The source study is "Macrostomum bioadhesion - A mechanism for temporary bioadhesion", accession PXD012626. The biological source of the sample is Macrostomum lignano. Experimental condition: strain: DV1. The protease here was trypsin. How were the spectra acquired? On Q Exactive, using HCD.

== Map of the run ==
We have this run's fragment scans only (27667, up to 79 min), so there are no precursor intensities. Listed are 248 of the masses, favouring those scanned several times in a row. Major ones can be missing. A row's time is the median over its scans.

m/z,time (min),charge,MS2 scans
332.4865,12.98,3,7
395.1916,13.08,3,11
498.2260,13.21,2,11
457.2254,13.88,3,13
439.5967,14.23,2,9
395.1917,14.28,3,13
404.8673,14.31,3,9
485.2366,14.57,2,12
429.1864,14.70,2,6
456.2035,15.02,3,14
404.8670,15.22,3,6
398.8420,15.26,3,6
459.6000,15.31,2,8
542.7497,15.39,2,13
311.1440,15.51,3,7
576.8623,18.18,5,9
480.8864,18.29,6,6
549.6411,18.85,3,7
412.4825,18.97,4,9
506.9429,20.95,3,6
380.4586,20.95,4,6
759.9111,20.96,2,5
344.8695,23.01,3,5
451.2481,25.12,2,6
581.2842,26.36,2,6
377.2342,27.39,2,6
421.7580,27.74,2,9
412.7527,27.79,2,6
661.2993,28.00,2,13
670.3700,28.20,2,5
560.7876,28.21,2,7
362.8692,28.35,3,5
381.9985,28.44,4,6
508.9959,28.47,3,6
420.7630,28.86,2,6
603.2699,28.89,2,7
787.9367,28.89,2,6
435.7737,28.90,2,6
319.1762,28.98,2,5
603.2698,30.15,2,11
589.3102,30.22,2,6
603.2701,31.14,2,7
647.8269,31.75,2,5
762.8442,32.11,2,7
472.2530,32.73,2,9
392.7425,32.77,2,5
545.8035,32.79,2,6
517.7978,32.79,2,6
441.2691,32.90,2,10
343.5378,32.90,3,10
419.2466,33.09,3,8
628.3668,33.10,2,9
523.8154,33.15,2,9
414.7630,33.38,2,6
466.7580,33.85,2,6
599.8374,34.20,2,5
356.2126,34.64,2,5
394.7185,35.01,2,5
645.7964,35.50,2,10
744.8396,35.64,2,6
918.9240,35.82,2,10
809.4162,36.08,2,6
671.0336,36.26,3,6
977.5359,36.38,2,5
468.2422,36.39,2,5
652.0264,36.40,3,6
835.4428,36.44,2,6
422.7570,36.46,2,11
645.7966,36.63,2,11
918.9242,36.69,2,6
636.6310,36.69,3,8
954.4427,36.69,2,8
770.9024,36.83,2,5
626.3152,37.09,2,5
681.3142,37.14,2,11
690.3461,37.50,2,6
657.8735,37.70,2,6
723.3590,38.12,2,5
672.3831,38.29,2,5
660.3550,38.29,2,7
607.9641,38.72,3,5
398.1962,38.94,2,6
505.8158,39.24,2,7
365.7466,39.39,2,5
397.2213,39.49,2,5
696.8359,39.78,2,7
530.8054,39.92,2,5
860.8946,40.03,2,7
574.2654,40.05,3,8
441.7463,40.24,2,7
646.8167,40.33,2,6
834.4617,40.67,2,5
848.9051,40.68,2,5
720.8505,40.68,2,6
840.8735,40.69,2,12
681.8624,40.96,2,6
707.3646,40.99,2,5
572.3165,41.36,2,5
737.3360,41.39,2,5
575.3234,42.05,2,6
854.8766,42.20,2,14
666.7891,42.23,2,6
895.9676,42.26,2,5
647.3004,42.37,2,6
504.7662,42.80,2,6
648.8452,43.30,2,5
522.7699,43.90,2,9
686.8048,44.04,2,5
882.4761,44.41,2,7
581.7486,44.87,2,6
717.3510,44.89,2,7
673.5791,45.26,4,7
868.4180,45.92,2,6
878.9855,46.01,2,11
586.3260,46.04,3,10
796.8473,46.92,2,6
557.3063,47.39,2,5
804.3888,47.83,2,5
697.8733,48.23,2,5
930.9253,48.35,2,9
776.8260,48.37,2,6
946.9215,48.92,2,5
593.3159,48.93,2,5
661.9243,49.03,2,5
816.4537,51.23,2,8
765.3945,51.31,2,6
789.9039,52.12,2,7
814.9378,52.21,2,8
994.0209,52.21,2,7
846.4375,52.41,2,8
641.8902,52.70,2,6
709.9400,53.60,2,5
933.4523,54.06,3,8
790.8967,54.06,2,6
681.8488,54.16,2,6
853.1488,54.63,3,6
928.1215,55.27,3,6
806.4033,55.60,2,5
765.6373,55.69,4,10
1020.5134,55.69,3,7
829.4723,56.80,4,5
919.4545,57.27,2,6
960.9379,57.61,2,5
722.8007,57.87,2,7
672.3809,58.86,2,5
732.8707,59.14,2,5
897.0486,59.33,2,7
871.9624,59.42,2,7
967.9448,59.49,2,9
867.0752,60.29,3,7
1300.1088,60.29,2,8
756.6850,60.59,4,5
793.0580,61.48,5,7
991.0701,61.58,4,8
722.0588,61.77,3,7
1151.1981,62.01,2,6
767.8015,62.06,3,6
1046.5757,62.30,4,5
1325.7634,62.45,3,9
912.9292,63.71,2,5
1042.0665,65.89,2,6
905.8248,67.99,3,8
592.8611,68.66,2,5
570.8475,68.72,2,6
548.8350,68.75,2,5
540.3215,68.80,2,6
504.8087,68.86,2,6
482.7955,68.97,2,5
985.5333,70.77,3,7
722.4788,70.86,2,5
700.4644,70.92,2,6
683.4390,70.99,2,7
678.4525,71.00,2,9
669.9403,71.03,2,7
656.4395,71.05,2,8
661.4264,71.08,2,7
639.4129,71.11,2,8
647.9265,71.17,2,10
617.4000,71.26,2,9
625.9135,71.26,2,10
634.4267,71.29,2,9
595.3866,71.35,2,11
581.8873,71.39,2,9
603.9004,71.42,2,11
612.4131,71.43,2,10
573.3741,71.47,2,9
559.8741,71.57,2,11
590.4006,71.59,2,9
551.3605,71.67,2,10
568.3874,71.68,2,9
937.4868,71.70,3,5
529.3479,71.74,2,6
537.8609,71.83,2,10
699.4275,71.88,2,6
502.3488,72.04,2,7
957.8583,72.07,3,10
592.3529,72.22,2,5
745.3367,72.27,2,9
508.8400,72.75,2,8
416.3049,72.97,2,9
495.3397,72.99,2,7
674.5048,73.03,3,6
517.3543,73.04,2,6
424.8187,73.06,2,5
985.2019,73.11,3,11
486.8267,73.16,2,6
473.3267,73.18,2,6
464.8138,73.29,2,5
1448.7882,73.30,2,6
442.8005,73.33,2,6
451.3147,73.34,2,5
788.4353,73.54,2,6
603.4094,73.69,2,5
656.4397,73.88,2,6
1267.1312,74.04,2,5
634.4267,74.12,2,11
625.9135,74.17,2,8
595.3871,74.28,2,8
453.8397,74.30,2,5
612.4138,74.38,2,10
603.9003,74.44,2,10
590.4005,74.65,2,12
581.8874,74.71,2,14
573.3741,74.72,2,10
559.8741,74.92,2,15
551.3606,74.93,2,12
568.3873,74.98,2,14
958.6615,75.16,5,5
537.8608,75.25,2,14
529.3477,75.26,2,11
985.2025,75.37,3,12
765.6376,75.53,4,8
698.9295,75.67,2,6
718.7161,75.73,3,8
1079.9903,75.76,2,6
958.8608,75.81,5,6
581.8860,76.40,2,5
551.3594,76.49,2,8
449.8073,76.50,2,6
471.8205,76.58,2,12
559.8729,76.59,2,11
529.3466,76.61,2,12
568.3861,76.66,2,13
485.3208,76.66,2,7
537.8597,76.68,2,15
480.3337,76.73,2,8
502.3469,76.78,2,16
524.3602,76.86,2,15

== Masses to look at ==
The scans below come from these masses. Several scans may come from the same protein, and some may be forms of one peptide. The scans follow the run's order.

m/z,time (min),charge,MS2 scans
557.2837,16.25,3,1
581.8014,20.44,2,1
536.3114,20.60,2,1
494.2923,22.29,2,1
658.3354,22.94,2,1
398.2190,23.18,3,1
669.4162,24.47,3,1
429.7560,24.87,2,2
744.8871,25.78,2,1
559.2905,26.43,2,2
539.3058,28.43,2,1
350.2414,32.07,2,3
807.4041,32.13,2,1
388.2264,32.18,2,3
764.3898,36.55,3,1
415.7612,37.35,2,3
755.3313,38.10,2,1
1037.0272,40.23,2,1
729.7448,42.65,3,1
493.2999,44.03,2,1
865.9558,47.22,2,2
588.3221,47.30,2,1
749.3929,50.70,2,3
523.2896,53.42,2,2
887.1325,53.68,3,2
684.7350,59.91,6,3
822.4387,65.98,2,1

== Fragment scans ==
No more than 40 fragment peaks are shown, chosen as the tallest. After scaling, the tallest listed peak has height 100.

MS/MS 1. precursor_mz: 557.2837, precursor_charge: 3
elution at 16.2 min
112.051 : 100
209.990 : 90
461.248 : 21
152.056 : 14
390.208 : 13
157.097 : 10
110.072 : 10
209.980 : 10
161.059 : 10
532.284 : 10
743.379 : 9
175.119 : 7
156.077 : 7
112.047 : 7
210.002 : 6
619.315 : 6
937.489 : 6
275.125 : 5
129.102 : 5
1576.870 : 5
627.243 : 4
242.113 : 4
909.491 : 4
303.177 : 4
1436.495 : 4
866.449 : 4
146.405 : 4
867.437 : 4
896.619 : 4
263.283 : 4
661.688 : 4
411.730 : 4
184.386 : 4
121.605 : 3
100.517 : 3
Ion assignments: 175.119 is y1 | 303.177 is y3 | 390.208 is y4 | 461.248 is y5 | 532.284 is y6 | 619.315 is y7 | 743.379 is y17++ | 242.113 is b3 | 866.449 is b10 | 937.489 is b11 | 157.097 is a2 | 909.491 is a11
Best match: SPGVRPAGSGANSAASGAR
Reliability: secure
Other candidates: none found

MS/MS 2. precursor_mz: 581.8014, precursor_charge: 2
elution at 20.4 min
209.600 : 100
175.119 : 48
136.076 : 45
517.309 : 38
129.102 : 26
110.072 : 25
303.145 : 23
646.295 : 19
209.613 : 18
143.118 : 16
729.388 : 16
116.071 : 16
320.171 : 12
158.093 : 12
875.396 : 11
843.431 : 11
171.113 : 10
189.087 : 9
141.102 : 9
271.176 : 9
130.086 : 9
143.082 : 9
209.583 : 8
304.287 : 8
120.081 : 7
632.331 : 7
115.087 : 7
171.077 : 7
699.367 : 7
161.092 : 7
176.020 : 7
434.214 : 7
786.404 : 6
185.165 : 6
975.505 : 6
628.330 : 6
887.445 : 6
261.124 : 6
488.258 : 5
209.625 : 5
Ion assignments: 175.119 is y1 | 517.309 is y5 | 632.331 is y6 | 729.388 is y7 | 843.431 is y8 | 320.171 is b2 | 434.214 is b3 | 646.295 is b5 | 875.396 is b8 | 158.093 is y1-NH3 | 271.176 is y2-NH3 | 303.145 is b2-NH3 | 136.076 is imm Y
Best match: YRNPDTGALR
Reliability: secure
Other candidates: none found

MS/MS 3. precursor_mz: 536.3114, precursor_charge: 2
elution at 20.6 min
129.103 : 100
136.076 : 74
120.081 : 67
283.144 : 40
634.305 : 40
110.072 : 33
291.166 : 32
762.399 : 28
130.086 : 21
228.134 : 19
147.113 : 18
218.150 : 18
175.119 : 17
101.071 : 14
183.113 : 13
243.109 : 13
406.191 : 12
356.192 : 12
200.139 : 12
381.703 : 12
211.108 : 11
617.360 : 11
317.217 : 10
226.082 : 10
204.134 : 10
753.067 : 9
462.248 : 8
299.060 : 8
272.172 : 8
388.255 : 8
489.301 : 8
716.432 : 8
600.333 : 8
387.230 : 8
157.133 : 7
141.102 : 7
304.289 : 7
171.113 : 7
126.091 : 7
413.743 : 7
Ion assignments: 147.113 is y1 | 218.150 is y2 | 317.217 is y3 | 388.255 is y4 | 489.301 is y5 | 617.360 is y6 | 716.432 is y7 | 228.134 is b2 | 356.192 is b3 | 129.103 is y1-H2O | 130.086 is y1-NH3 | 600.333 is y6-NH3 | 413.743 is y8-H2O++ | 211.108 is b2-NH3 | 200.139 is a2 | 101.071 is imm Q
Best match: INQVQTAVAK
Reliability: secure
Other candidates: none found

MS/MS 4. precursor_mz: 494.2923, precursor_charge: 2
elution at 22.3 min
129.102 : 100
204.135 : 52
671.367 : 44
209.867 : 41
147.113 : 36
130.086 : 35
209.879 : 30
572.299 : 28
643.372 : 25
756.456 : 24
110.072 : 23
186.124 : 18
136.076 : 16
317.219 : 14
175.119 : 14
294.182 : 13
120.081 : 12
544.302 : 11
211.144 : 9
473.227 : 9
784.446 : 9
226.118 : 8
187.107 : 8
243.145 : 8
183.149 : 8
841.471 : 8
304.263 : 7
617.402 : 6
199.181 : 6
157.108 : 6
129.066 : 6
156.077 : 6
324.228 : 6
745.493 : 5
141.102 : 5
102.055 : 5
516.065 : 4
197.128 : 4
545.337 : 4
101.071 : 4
Ion assignments: 147.113 is y1 | 204.135 is y2 | 317.219 is y3 | 473.227 is b4 | 572.299 is b5 | 671.367 is b6 | 784.446 is b7 | 841.471 is b8 | 129.102 is y1-H2O | 130.086 is y1-NH3 | 186.124 is y2-H2O | 187.107 is y2-NH3 | 544.302 is a5 | 643.372 is a6 | 756.456 is a7
Best match: RC(cam)VGVVIGK
Reliability: secure
Other candidates: none found

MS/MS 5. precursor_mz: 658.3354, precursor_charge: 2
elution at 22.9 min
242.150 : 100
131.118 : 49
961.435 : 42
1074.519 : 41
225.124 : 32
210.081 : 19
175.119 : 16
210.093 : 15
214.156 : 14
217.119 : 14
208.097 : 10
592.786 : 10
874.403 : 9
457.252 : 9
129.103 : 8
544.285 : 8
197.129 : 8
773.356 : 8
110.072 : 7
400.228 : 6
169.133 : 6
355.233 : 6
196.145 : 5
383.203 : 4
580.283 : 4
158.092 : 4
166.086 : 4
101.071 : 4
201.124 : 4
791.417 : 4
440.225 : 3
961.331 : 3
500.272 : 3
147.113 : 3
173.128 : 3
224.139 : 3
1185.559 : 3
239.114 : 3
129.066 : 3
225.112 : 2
Ion assignments: 175.119 is y1 | 400.228 is y3 | 457.252 is y4 | 544.285 is y5 | 773.356 is y7 | 874.403 is y8 | 961.435 is y9 | 1074.519 is y10 | 242.150 is b2 | 355.233 is b3 | 158.092 is y1-NH3 | 383.203 is y3-NH3 | 440.225 is y4-NH3 | 1185.559 is y11-NH3 | 592.786 is y11-H2O++ | 224.139 is b2-H2O | 225.124 is b2-NH3 | 214.156 is a2 | 173.128 is internal IS-CO | 201.124 is internal IS | 101.071 is imm Q
Best match: IQISTDNSGPQR
Reliability: secure
Other candidates: none found

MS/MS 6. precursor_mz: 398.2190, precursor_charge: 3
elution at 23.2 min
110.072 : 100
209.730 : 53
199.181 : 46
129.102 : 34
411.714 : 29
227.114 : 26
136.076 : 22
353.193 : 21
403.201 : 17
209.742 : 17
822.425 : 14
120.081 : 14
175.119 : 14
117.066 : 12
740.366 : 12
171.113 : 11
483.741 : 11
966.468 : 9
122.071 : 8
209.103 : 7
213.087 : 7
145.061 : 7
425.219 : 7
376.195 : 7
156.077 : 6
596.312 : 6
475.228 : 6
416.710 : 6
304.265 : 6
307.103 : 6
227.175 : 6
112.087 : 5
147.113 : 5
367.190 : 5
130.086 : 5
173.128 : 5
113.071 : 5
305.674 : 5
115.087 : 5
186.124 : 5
Ion assignments: 227.114 is y2 | 305.674 is y5++ | 822.425 is y7 | 411.714 is y7++ | 966.468 is y9 | 483.741 is y9++ | 227.175 is b2 | 209.103 is y2-H2O | 403.201 is y7-NH3++ | 475.228 is y9-NH3++ | 199.181 is a2 | 117.066 is internal GS-CO | 145.061 is internal GS | 171.113 is internal IG | 213.087 is internal PD | 596.312 is internal PDRLN | 110.072 is imm H | 112.087 is imm R-NH3
Best match: IIGSPDRLNHA
Reliability: favoured
Other candidates: none found

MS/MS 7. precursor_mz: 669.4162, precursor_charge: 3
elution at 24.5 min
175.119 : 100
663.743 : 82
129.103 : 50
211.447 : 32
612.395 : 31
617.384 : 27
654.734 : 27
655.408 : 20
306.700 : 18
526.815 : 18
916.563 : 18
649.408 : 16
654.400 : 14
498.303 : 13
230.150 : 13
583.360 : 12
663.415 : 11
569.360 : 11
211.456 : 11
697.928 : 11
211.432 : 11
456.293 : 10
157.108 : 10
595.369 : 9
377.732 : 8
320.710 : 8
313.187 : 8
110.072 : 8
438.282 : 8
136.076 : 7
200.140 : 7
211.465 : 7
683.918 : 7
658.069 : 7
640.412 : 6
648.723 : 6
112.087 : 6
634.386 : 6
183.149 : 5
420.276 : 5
Ion assignments: 175.119 is y1 | 617.384 is y17+++ | 583.360 is b5 | 654.400 is b6 | 526.815 is b10++ | 916.563 is b17++ | 157.108 is y1-H2O | 663.415 is parent-H2O+++ | 663.743 is parent-NH3+++ | 313.187 is internal AVAA | 112.087 is imm R-NH3
Best match: RKQAVAAVLDLALLQQLR
Reliability: outside chance
Other candidates: RPPLVFKLVSTGRLPVAR - outside chance
The evidence is split between these peptides.

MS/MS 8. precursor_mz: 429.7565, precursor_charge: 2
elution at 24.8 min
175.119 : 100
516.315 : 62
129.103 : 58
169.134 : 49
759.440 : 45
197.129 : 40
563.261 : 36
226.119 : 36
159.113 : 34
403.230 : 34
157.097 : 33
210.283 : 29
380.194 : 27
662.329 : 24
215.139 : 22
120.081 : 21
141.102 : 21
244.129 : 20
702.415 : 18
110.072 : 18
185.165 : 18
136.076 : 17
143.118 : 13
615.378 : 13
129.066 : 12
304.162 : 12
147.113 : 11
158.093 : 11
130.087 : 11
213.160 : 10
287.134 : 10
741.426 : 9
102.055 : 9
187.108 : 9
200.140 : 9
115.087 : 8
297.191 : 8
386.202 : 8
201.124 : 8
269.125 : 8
Ion assignments: 175.119 is y1 | 304.162 is y2 | 403.230 is y3 | 516.315 is y4 | 615.378 is y5 | 702.415 is y6 | 759.440 is y7 | 157.097 is b2 | 244.129 is b3 | 158.093 is y1-NH3 | 287.134 is y2-NH3 | 386.202 is y3-NH3 | 741.426 is y7-H2O | 226.119 is b3-H2O | 129.103 is a2 | 159.113 is internal SV-CO | 185.165 is internal VL-CO | 187.108 is internal SV | 213.160 is internal VL | 102.055 is imm E
Best match: VGSVLVER
Reliability: secure
Other candidates: none found

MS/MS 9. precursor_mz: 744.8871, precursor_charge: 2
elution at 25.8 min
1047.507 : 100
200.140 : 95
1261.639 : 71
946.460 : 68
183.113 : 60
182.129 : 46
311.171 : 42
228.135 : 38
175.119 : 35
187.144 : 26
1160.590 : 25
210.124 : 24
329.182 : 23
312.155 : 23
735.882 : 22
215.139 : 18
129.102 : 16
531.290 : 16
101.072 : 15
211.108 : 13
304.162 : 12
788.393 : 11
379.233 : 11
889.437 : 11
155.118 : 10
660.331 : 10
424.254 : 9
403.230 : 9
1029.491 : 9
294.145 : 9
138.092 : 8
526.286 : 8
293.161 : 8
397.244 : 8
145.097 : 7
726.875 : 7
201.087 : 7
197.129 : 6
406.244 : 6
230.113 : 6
Ion assignments: 175.119 is y1 | 304.162 is y2 | 403.230 is y3 | 531.290 is y4 | 660.331 is y5 | 788.393 is y6 | 889.437 is y7 | 946.460 is y8 | 1047.507 is y9 | 1160.590 is y10 | 1261.639 is y11 | 228.135 is b2 | 329.182 is b3 | 1029.491 is y9-H2O | 210.124 is b2-H2O | 211.108 is b2-NH3 | 311.171 is b3-H2O | 312.155 is b3-NH3 | 424.254 is b4-H2O | 526.286 is b5-NH3 | 101.072 is a1 | 200.140 is a2 | 735.882 is parent-H2O++ | 187.144 is internal TI-CO | 197.129 is internal TI-H2O | 215.139 is internal TI | 230.113 is internal TQ
Best match: QVTITGTQEQVER
Reliability: secure
Other candidates: none found

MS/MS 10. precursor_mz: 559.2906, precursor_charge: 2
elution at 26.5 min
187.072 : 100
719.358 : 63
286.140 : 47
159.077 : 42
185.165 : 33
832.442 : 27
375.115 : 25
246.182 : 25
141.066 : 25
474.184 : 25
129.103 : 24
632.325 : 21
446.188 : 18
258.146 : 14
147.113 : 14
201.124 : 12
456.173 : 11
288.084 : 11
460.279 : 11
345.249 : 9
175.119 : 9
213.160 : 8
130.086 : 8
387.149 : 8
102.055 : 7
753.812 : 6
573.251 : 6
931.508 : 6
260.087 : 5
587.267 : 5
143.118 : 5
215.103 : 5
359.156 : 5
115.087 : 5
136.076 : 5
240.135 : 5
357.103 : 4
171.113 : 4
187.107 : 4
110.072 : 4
Ion assignments: no assignments
Best match: no peptide assigned

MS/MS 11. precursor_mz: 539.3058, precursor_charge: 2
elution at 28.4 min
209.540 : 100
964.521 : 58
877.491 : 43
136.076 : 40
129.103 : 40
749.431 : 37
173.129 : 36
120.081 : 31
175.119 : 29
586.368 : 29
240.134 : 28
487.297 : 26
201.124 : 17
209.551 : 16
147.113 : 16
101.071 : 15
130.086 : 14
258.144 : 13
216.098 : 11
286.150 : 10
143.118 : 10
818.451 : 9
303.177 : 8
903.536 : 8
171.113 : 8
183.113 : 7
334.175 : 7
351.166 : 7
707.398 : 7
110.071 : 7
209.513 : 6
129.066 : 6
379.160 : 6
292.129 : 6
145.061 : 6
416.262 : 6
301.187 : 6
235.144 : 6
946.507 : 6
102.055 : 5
Ion assignments: 175.119 is y1 | 303.177 is y2 | 416.262 is y3 | 487.297 is y4 | 586.368 is y5 | 749.431 is y6 | 877.491 is y8 | 964.521 is y9 | 201.124 is b2 | 258.144 is b3 | 286.150 is y2-NH3 | 946.507 is y9-H2O | 183.113 is b2-H2O | 240.134 is b3-H2O | 173.129 is a2 | 129.066 is internal GA | 143.118 is internal VA-CO | 145.061 is internal SG | 171.113 is internal VA | 216.098 is internal SGA | 292.129 is internal GAY | 334.175 is internal AYV | 379.160 is internal SGAY | 101.071 is imm Q | 136.076 is imm Y
Best match: ISGAYVAIQR
Reliability: secure
Other candidates: none found

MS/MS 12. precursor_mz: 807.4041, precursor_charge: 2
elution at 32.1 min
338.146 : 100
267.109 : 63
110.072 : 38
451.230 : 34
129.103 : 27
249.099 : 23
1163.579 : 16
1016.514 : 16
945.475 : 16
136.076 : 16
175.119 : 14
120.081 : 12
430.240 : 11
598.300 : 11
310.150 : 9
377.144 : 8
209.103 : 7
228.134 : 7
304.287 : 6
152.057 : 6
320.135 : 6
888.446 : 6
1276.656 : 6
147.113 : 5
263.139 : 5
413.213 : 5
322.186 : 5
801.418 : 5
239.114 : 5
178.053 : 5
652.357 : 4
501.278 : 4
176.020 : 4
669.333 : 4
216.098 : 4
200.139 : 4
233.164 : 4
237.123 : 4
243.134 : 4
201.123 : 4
Ion assignments: 175.119 is y1 | 430.240 is y4 | 501.278 is y5 | 801.418 is y9 | 888.446 is y10 | 945.475 is y11 | 1016.514 is y12 | 1163.579 is y13 | 1276.656 is y14 | 267.109 is b2 | 338.146 is b3 | 451.230 is b4 | 598.300 is b5 | 669.333 is b6 | 413.213 is y4-NH3 | 249.099 is b2-H2O | 320.135 is b3-H2O | 239.114 is a2 | 310.150 is a3 | 209.103 is internal HA | 216.098 is internal AGS | 322.186 is internal HAL | 110.072 is imm H | 120.081 is imm F
Best match: (ac)-SHALFAGSGGSVAPASR
Reliability: secure
Other candidates: none found

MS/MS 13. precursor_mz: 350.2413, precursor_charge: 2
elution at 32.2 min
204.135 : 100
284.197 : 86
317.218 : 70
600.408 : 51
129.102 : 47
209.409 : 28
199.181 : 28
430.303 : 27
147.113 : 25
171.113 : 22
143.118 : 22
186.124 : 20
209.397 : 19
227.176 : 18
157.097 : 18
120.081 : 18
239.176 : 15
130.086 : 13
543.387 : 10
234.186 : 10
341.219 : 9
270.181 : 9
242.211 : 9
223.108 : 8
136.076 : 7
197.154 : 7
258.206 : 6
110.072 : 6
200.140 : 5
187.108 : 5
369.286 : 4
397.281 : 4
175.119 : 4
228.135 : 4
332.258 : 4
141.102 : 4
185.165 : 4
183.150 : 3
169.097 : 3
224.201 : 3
Ion assignments: 147.113 is y1 | 204.135 is y2 | 317.218 is y3 | 430.303 is y4 | 543.387 is y5 | 600.408 is y6 | 157.097 is b2 | 270.181 is b3 | 130.086 is y1-NH3 | 186.124 is y2-H2O | 187.108 is y2-NH3 | 129.102 is a2 | 143.118 is internal GL-CO | 171.113 is internal GL | 199.181 is internal LL-CO | 227.176 is internal LL | 284.197 is internal GLL | 397.281 is internal GLLI
Best match: VGLLIGK
Reliability: secure
Other candidates: none found

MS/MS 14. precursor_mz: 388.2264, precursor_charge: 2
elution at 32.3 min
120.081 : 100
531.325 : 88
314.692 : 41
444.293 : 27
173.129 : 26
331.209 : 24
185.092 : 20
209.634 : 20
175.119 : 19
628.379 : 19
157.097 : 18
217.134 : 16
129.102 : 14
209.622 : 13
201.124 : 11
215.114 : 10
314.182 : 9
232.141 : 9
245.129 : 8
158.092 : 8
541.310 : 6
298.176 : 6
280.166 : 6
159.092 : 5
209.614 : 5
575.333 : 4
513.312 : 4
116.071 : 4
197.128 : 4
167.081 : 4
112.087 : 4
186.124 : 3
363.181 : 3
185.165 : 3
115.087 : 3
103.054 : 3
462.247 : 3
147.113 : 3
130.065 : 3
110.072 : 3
Ion assignments: no assignments
Best match: no confident match

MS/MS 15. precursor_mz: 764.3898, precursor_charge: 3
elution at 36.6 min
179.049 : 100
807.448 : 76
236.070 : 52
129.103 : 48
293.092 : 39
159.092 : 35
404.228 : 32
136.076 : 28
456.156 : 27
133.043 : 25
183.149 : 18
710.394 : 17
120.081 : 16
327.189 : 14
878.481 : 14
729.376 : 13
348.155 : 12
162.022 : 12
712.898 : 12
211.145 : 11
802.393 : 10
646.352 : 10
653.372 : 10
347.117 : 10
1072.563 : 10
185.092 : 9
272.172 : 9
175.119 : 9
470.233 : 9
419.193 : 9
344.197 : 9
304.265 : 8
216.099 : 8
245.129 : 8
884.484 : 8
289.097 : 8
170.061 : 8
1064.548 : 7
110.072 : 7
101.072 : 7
Ion assignments: 175.119 is y1 | 272.172 is y2 | 653.372 is y6 | 327.189 is y6++ | 710.394 is y7 | 807.448 is y8 | 404.228 is y8++ | 878.481 is y9 | 1064.548 is y11 | 347.117 is b2 | 802.393 is b6 | 101.072 is imm Q | 133.043 is imm C(cam) | 159.092 is imm W
Best match: WC(cam)EVKVPISQGEAPGPANVPR
Reliability: probable
Other candidates: none found

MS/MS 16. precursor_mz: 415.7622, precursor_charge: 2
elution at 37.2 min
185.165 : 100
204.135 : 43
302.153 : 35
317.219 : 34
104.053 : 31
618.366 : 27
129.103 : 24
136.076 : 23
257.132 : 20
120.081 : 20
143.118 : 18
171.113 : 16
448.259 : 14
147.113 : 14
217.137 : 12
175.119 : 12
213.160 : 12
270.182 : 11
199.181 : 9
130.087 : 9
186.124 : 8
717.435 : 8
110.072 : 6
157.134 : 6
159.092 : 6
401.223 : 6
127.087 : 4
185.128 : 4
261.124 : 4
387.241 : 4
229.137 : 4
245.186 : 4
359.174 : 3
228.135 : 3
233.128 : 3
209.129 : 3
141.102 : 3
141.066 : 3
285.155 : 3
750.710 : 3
Ion assignments: 147.113 is y1 | 204.135 is y2 | 317.219 is y3 | 448.259 is y4 | 618.366 is y6 | 717.435 is y7 | 213.160 is b2 | 270.182 is b3 | 129.103 is y1-H2O | 130.087 is y1-NH3 | 186.124 is y2-H2O | 185.165 is a2 | 143.118 is internal GL-CO | 171.113 is internal GL | 302.153 is internal GLM | 401.223 is internal VGLM | 104.053 is imm M
Best match: LVGLMIGK
Reliability: secure
Other candidates: none found

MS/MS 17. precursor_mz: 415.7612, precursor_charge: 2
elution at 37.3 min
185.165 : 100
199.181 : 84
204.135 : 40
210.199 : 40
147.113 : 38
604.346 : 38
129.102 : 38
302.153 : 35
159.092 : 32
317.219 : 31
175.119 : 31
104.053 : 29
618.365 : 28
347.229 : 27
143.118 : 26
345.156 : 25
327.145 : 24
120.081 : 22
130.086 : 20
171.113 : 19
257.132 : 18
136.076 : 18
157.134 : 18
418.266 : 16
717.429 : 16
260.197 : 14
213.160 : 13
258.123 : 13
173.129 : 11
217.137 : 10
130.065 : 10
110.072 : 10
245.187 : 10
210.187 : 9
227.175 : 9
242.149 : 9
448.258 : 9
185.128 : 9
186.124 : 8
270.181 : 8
Same precursor as scan 16 and at about the same time. Recurring here: that scan's b2, b3, y1, y2, y3, y4, y6 and y7.
Ion assignments: 147.113 is y1 | 204.135 is y2 | 317.219 is y3 | 448.258 is y4 | 618.365 is y6 | 717.429 is y7 | 213.160 is b2 | 270.181 is b3 | 129.102 is y1-H2O | 130.086 is y1-NH3 | 186.124 is y2-H2O | 185.165 is a2 | 302.153 is internal GLM | 104.053 is imm M
Best match: LVGLMIGK
Reliability: secure
Other candidates: none found

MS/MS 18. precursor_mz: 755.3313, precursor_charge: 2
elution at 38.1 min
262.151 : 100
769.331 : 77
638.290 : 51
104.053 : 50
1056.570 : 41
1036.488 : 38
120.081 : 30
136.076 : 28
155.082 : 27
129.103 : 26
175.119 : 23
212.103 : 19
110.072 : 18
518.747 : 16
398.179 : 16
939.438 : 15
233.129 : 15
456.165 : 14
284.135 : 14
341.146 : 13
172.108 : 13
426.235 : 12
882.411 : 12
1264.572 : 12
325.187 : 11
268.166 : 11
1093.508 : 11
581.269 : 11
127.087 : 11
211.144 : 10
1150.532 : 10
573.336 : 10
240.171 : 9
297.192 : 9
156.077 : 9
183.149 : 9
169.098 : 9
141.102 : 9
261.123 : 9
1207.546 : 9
Ion assignments: 175.119 is y1 | 262.151 is y2 | 581.269 is y5 | 638.290 is y6 | 769.331 is y7 | 882.411 is y8 | 939.438 is y9 | 1036.488 is y10 | 518.747 is y10++ | 1093.508 is y11 | 1150.532 is y12 | 1207.546 is y13 | 1264.572 is y14 | 456.165 is b7-H2O | 127.087 is internal GP-CO | 155.082 is internal GP | 212.103 is internal GGP | 268.166 is internal PGI | 325.187 is internal GPGI | 104.053 is imm M | 120.081 is imm F
Best match: GGMGGGGPGIMGGFDSR
Reliability: secure
Other candidates: none found

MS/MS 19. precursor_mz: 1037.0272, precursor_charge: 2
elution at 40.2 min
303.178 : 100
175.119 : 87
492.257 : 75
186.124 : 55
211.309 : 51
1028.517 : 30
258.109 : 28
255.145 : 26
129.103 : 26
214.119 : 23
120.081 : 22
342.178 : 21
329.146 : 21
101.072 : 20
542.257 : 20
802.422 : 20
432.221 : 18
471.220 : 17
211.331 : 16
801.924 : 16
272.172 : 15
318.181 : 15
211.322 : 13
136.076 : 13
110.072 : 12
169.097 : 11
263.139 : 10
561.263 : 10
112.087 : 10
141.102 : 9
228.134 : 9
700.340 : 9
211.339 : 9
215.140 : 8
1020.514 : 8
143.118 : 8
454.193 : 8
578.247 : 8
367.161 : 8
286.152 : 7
Ion assignments: 175.119 is y1 | 303.178 is y2 | 432.221 is y3 | 561.263 is y4 | 801.924 is y13++ | 214.119 is b2 | 342.178 is b3 | 471.220 is b4 | 542.257 is b5 | 286.152 is y2-NH3 | 700.340 is y5-NH3 | 454.193 is b4-NH3 | 186.124 is a2 | 1028.517 is parent-NH3++ | 228.134 is internal VQ | 258.109 is internal QE | 329.146 is internal QEA | 101.072 is imm Q | 112.087 is imm R-NH3 | 120.081 is imm F | 802.422 is y13++ 13C
Best match: NVQEAVNQFNVLREEQR
Reliability: secure
Other candidates: none found

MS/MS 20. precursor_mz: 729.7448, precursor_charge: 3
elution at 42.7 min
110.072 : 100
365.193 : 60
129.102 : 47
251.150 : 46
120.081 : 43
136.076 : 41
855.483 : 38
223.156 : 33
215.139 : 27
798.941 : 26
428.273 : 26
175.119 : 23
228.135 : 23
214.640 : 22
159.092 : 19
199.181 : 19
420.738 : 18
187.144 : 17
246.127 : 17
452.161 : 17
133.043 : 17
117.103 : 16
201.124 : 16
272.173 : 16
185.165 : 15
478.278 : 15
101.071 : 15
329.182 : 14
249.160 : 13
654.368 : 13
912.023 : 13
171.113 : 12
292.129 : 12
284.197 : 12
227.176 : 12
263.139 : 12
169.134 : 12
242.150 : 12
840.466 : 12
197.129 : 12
Ion assignments: 175.119 is y1 | 272.173 is y2 | 428.273 is y3 | 214.640 is y3++ | 840.466 is y7 | 420.738 is y7++ | 798.941 is y15++ | 855.483 is y16++ | 912.023 is y17++ | 228.135 is b2 | 365.193 is b3 | 478.278 is b4 | 169.134 is internal PV-CO | 171.113 is internal AV | 197.129 is internal PV | 199.181 is internal LI-CO | 201.124 is internal IS | 223.156 is internal HL-CO | 227.176 is internal LI | 251.150 is internal HL | 284.197 is internal AVL | 101.071 is imm Q | 110.072 is imm H
Best match: VQHLISAVLSGEIPVTDRPR
Reliability: probable
Other candidates: none found

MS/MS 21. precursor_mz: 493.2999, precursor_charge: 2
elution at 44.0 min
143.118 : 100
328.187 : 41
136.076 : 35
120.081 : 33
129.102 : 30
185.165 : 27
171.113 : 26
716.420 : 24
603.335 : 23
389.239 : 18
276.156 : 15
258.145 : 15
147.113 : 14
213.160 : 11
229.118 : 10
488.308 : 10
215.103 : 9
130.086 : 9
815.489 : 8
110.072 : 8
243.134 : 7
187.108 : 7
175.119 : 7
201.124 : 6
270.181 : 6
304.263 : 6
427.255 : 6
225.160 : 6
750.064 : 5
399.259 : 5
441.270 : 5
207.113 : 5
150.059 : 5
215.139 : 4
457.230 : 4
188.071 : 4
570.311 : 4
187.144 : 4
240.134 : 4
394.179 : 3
Ion assignments: 147.113 is y1 | 276.156 is y2 | 389.239 is y3 | 488.308 is y4 | 603.335 is y5 | 716.420 is y6 | 815.489 is y7 | 171.113 is b2 | 270.181 is b3 | 129.102 is y1-H2O | 130.086 is y1-NH3 | 258.145 is y2-H2O | 143.118 is a2 | 185.165 is internal LV-CO | 187.108 is internal DV-CO | 201.124 is internal ID-CO | 213.160 is internal LV | 215.103 is internal DV | 215.139 is internal LE-CO | 229.118 is internal ID | 243.134 is internal LE | 328.187 is internal VID | 427.255 is internal VIDV | 441.270 is internal LVID | 457.230 is internal DVLE
Best match: GLVIDVLEK
Reliability: secure
Other candidates: none found

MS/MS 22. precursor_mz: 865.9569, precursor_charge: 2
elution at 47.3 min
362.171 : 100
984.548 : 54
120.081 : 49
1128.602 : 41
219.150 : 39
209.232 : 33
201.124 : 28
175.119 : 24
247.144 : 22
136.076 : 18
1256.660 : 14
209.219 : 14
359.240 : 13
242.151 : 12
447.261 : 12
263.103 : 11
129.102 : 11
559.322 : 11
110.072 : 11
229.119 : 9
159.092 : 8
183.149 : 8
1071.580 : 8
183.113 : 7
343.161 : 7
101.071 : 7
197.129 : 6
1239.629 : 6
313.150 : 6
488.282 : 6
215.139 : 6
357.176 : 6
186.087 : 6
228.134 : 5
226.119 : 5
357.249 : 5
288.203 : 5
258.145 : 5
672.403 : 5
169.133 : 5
Ion assignments: 175.119 is y1 | 288.203 is y2 | 359.240 is y3 | 488.282 is y4 | 559.322 is y5 | 672.403 is y6 | 984.548 is y9 | 1071.580 is y10 | 1128.602 is y11 | 1256.660 is y12 | 247.144 is b2 | 362.171 is b3 | 1239.629 is y12-NH3 | 219.150 is a2 | 186.087 is internal QG | 201.124 is internal DI-CO | 229.119 is internal DI | 242.151 is internal IQ | 263.103 is internal FD | 313.150 is internal PSQ | 357.176 is internal DIQ | 101.071 is imm Q | 120.081 is imm F
Best match: VFDIQGSPSQIAEAIR
Reliability: secure
Other candidates: none found

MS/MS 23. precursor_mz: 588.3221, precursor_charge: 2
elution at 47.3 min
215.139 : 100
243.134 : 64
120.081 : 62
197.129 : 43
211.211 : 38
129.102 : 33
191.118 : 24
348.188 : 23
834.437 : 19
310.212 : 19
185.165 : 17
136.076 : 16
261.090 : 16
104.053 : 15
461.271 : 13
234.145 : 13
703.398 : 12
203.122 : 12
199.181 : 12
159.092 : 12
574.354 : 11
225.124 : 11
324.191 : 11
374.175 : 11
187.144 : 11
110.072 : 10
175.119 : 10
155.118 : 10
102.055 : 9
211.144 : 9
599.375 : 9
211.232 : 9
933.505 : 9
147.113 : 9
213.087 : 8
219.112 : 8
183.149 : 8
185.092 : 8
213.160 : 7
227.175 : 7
Ion assignments: 147.113 is y1 | 234.145 is y2 | 348.188 is y3 | 461.271 is y4 | 574.354 is y5 | 703.398 is y6 | 834.437 is y7 | 933.505 is y8 | 243.134 is b2 | 129.102 is y1-H2O | 225.124 is b2-H2O | 324.191 is b3-H2O | 102.055 is a1 | 215.139 is a2 | 185.165 is internal LV-CO | 199.181 is internal LL-CO | 213.160 is internal LV | 227.175 is internal LL | 261.090 is internal ME | 374.175 is internal MEL | 104.053 is imm M
Best match: ELVMELLNSK
Reliability: secure
Other candidates: none found

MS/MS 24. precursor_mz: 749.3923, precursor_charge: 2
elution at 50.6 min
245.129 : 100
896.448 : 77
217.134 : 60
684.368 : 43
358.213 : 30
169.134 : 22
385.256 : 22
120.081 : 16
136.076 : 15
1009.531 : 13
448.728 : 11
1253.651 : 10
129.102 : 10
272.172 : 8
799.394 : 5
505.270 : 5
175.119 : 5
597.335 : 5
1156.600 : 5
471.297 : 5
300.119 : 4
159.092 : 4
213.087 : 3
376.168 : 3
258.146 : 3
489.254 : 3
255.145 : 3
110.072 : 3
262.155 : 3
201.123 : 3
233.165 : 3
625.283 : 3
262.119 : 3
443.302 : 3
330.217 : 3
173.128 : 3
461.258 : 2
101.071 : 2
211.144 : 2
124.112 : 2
Ion assignments: 175.119 is y1 | 272.172 is y2 | 385.256 is y3 | 597.335 is y5 | 684.368 is y6 | 799.394 is y7 | 896.448 is y8 | 448.728 is y8++ | 1009.531 is y9 | 505.270 is y9++ | 1156.600 is y10 | 1253.651 is y11 | 245.129 is b2 | 489.254 is b4 | 255.145 is y2-NH3 | 217.134 is a2 | 461.258 is a4 | 211.144 is internal LP | 213.087 is internal PD | 300.119 is internal PDS | 358.213 is internal PFL | 376.168 is internal MPF | 625.283 is internal PDSPDL | 120.081 is imm F
Best match: LMPFLPDSPDLPR
Reliability: secure
Other candidates: none found

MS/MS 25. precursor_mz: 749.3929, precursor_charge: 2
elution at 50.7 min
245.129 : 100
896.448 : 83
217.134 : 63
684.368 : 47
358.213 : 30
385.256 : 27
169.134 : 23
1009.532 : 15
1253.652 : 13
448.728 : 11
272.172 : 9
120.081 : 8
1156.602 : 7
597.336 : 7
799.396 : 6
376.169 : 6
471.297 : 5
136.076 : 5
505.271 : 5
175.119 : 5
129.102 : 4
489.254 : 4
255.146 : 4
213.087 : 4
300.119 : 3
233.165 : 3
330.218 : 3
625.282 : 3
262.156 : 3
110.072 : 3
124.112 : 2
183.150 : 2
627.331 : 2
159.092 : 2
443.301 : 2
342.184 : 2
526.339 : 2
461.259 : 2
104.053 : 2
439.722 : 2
Same precursor as scan 24 and at about the same time. Shared peaks include that scan's y6, y7, y8, y8++, y9, y9++, y10 and y11.
Ion assignments: 175.119 is y1 | 272.172 is y2 | 385.256 is y3 | 597.336 is y5 | 684.368 is y6 | 799.396 is y7 | 896.448 is y8 | 448.728 is y8++ | 1009.532 is y9 | 505.271 is y9++ | 1156.602 is y10 | 1253.652 is y11 | 627.331 is y11++ | 245.129 is b2 | 342.184 is b3 | 489.254 is b4 | 255.146 is y2-NH3 | 439.722 is y8-H2O++ | 217.134 is a2 | 461.259 is a4 | 213.087 is internal PD | 300.119 is internal PDS | 358.213 is internal PFL | 376.169 is internal MPF | 625.282 is internal PDSPDL | 104.053 is imm M | 120.081 is imm F
Best match: LMPFLPDSPDLPR
Reliability: secure
Other candidates: none found

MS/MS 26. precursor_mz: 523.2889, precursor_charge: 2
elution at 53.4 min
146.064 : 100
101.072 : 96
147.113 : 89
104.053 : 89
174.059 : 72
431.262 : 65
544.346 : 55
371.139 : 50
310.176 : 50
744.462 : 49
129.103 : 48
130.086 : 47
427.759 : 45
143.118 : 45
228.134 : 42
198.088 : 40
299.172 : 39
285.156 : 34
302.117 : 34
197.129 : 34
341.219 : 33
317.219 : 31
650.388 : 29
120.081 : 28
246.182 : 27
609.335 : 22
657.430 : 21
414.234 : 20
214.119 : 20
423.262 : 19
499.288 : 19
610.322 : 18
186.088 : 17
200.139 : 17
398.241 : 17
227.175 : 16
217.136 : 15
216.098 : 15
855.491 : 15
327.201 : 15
Ion assignments: 147.113 is y1 | 246.182 is y2 | 317.219 is y3 | 431.262 is y4 | 544.346 is y5 | 657.430 is y6 | 744.462 is y7 | 174.059 is b1 | 302.117 is b2 | 129.103 is y1-H2O | 130.086 is y1-NH3 | 414.234 is y4-NH3 | 855.491 is y8-NH3 | 427.759 is y8-H2O++ | 371.139 is b3-H2O | 146.064 is a1 | 186.088 is internal NA | 198.088 is internal QS-H2O | 200.139 is internal IN-CO | 216.098 is internal QS | 227.175 is internal LI | 228.134 is internal IN | 285.156 is internal NAV | 299.172 is internal INA | 341.219 is internal LIN | 398.241 is internal INAV | 101.072 is imm Q | 104.053 is imm M
Best match: (ac)-MQSLINAVK
Reliability: secure
Other candidates: none found

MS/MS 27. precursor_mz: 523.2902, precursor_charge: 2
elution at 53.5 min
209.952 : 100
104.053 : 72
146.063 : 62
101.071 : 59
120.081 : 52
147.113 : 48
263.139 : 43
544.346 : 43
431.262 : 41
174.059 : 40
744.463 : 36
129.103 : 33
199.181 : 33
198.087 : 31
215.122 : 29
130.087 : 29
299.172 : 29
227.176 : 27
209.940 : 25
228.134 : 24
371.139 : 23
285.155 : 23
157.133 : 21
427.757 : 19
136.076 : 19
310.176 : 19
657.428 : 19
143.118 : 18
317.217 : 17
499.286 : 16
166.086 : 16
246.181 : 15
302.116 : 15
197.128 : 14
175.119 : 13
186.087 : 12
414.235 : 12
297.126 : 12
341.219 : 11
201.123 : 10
Same precursor as scan 26 and at about the same time. The peaks in common include that scan's b2, y1, y2, y3, y4, y5, y6 and y7.
Ion assignments: 147.113 is y1 | 246.181 is y2 | 317.217 is y3 | 431.262 is y4 | 544.346 is y5 | 657.428 is y6 | 744.463 is y7 | 174.059 is b1 | 302.116 is b2 | 129.103 is y1-H2O | 130.087 is y1-NH3 | 414.235 is y4-NH3 | 427.757 is y8-H2O++ | 371.139 is b3-H2O | 146.063 is a1 | 186.087 is internal NA | 199.181 is internal LI-CO | 201.123 is internal SL | 227.176 is internal LI | 228.134 is internal IN | 285.155 is internal NAV | 299.172 is internal INA | 341.219 is internal LIN | 101.071 is imm Q | 104.053 is imm M
Best match: (ac)-MQSLINAVK
Reliability: secure
Other candidates: none found

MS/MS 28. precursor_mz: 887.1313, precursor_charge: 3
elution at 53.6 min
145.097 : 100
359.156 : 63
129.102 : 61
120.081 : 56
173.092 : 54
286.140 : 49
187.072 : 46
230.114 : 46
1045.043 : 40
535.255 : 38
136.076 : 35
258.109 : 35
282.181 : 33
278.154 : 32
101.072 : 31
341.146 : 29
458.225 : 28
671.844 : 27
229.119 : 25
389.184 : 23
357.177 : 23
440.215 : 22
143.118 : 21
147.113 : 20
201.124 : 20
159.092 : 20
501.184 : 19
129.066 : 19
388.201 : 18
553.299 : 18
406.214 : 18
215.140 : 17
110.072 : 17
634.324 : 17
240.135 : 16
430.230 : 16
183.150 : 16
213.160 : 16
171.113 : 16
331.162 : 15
Ion assignments: 147.113 is y1 | 278.154 is y2 | 406.214 is y3 | 535.255 is y4 | 634.324 is y5 | 1045.043 is y18++ | 173.092 is b2 | 230.114 is b3 | 359.156 is b4 | 458.225 is b5 | 129.102 is y1-H2O | 388.201 is y3-H2O | 389.184 is y3-NH3 | 341.146 is b4-H2O | 440.215 is b5-H2O | 553.299 is b6-H2O | 145.097 is a2 | 331.162 is a4 | 430.230 is a5 | 129.066 is internal AG | 187.072 is internal GE | 201.124 is internal LS | 213.160 is internal VL | 215.140 is internal TL | 229.119 is internal EV | 258.109 is internal EQ | 286.140 is internal GEV | 357.177 is internal VEQ | 101.072 is imm Q
Best match: TAGEVLPTLSTNREQMLALVEQMK
Reliability: probable
Other candidates: none found

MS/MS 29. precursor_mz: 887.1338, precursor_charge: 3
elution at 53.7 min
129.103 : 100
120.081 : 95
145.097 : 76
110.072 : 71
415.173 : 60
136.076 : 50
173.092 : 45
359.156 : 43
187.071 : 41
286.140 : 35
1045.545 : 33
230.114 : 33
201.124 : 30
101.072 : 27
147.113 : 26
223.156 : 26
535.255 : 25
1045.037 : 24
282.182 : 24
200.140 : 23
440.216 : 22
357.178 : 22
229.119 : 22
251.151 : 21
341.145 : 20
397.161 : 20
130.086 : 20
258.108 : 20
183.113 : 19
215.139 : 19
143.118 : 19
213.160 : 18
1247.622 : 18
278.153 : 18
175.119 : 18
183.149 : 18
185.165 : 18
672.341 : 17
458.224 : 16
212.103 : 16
Same precursor as scan 28 and at about the same time. The peaks in common include scan 28's b2, b3, b4, b5, y1, y2, y4 and y18++.
Ion assignments: 147.113 is y1 | 278.153 is y2 | 535.255 is y4 | 1045.037 is y18++ | 173.092 is b2 | 230.114 is b3 | 359.156 is b4 | 458.224 is b5 | 129.103 is y1-H2O | 130.086 is y1-NH3 | 1045.545 is y9-NH3 | 212.103 is b3-H2O | 341.145 is b4-H2O | 440.216 is b5-H2O | 145.097 is a2 | 258.108 is internal AGE | 286.140 is internal GEV | 357.178 is internal VEQ | 101.072 is imm Q
Best match: TAGEVLPTLSTNREQMLALVEQMK
Reliability: probable
Other candidates: none found

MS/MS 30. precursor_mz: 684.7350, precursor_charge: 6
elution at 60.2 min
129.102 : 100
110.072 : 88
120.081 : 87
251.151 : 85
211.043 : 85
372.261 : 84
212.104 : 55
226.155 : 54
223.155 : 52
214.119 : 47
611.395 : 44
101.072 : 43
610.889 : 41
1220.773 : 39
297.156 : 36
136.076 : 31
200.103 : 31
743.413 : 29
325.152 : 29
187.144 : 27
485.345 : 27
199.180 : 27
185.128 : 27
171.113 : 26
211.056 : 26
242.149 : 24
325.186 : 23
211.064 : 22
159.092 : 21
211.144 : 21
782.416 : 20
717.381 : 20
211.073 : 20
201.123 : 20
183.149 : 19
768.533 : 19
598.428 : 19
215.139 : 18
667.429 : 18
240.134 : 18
Ion assignments: no assignments
Best match: unassigned

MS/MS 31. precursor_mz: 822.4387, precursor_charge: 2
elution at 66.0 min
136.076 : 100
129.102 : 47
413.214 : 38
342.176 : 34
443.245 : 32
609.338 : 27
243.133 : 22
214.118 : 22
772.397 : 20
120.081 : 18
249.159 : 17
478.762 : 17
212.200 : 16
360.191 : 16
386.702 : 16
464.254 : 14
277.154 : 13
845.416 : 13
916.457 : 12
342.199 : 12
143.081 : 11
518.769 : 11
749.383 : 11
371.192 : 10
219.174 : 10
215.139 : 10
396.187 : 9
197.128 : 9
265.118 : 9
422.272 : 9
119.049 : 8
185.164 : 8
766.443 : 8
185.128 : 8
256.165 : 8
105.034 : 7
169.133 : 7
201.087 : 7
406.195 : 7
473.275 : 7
Ion assignments: no assignments
Best match: unknown

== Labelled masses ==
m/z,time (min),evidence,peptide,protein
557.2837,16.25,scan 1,SPGVRPAGSGANSAASGAR,RPN13_C domain-containing protein (A0A1I8J7K0)
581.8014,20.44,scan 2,YRNPDTGALR,RRM domain-containing protein (A0A267F826)
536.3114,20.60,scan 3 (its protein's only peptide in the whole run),INQVQTAVAK,Lactamase_B domain-containing protein (A0A1I8H066) (rests on one peptide)
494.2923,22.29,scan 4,RC(cam)VGVVIGK,KH domain-containing protein (A0A1I8I9T4)
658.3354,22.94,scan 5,IQISTDNSGPQR,KH domain-containing protein (A0A1I8I9T4)
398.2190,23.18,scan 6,IIGSPDRLNHA (uncertain),"KH domain-containing protein (A0A1I8I9T4), if the peptide is right"
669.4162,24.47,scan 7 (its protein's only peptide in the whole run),RKQAVAAVLDLALLQQLR (only a guess),"Kinesin motor domain-containing protein (A0A1I8IBR3), if the peptide is right (rests on one peptide)"
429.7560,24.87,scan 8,VGSVLVER,Prefoldin subunit 2 (A0A267GCQ8)
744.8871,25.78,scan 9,QVTITGTQEQVER,KH domain-containing protein (A0A1I8I9T4)
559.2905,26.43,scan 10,unknown,-
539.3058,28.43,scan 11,ISGAYVAIQR,KH domain-containing protein (A0A1I8I9T4)
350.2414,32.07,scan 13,VGLLIGK,KH domain-containing protein (A0A1I8I9T4)
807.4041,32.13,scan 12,(ac)-SHALFAGSGGSVAPASR,RPN13_C domain-containing protein (A0A1I8J7K0)
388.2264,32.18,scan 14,unknown,-
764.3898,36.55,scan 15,WC(cam)EVKVPISQGEAPGPANVPR,RRM domain-containing protein (A0A267F826)
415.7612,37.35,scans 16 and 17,LVGLMIGK,KH domain-containing protein (A0A1I8I9T4)
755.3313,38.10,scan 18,GGMGGGGPGIMGGFDSR,KH domain-containing protein (A0A1I8I9T4)
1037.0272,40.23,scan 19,NVQEAVNQFNVLREEQR,Prefoldin subunit 2 (A0A267GCQ8)
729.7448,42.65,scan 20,VQHLISAVLSGEIPVTDRPR,KH domain-containing protein (A0A1I8I9T4)
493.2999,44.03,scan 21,GLVIDVLEK,Prefoldin subunit 2 (A0A267GCQ8)
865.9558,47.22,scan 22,VFDIQGSPSQIAEAIR,KH domain-containing protein (A0A1I8I9T4)
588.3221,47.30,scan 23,ELVMELLNSK,KH domain-containing protein (A0A1I8I9T4)
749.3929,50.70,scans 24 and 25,LMPFLPDSPDLPR,RPN13_C domain-containing protein (A0A1I8J7K0)
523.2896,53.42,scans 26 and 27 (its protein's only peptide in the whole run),(ac)-MQSLINAVK,Ubiquitin-like-conjugating enzyme ATG3 (A0A1I8HFM4) (rests on one peptide)
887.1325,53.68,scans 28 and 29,TAGEVLPTLSTNREQMLALVEQMK,Prefoldin subunit 2 (A0A267GCQ8)
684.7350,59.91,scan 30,unknown,-
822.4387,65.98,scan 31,unknown,-

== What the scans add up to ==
- Scans 1, 12, 24 and 25: 3 peptides of RPN13_C domain-containing protein (A0A1I8J7K0). These scans cover residues 13-29, 241-259 and 356-368 of its 466 residues.
- Scans 2 and 15: 2 peptides of RRM domain-containing protein (BOX15_Mlig000993g2, A0A267F826). These scans cover residues 52-61 and 188-208 of its 398 residues.
- Scans 4, 5, 9, 11, 13, 16, 17, 18, 20, 22 and 23: 10 peptides of KH domain-containing protein (A0A1I8I9T4). These scans cover residues 112-119, 135-159, 209-215, 261-270, 281-297, 345-353, 383-402, 435-444 and 454-469 of its 694 residues. Scan 6 may belong here too.
- Scans 8, 19, 21, 28 and 29: 4 peptides of Prefoldin subunit 2 (BOX15_Mlig000929g2, A0A267GCQ8). These scans cover residues 31-47, 64-72 and 83-114 of its 171 residues.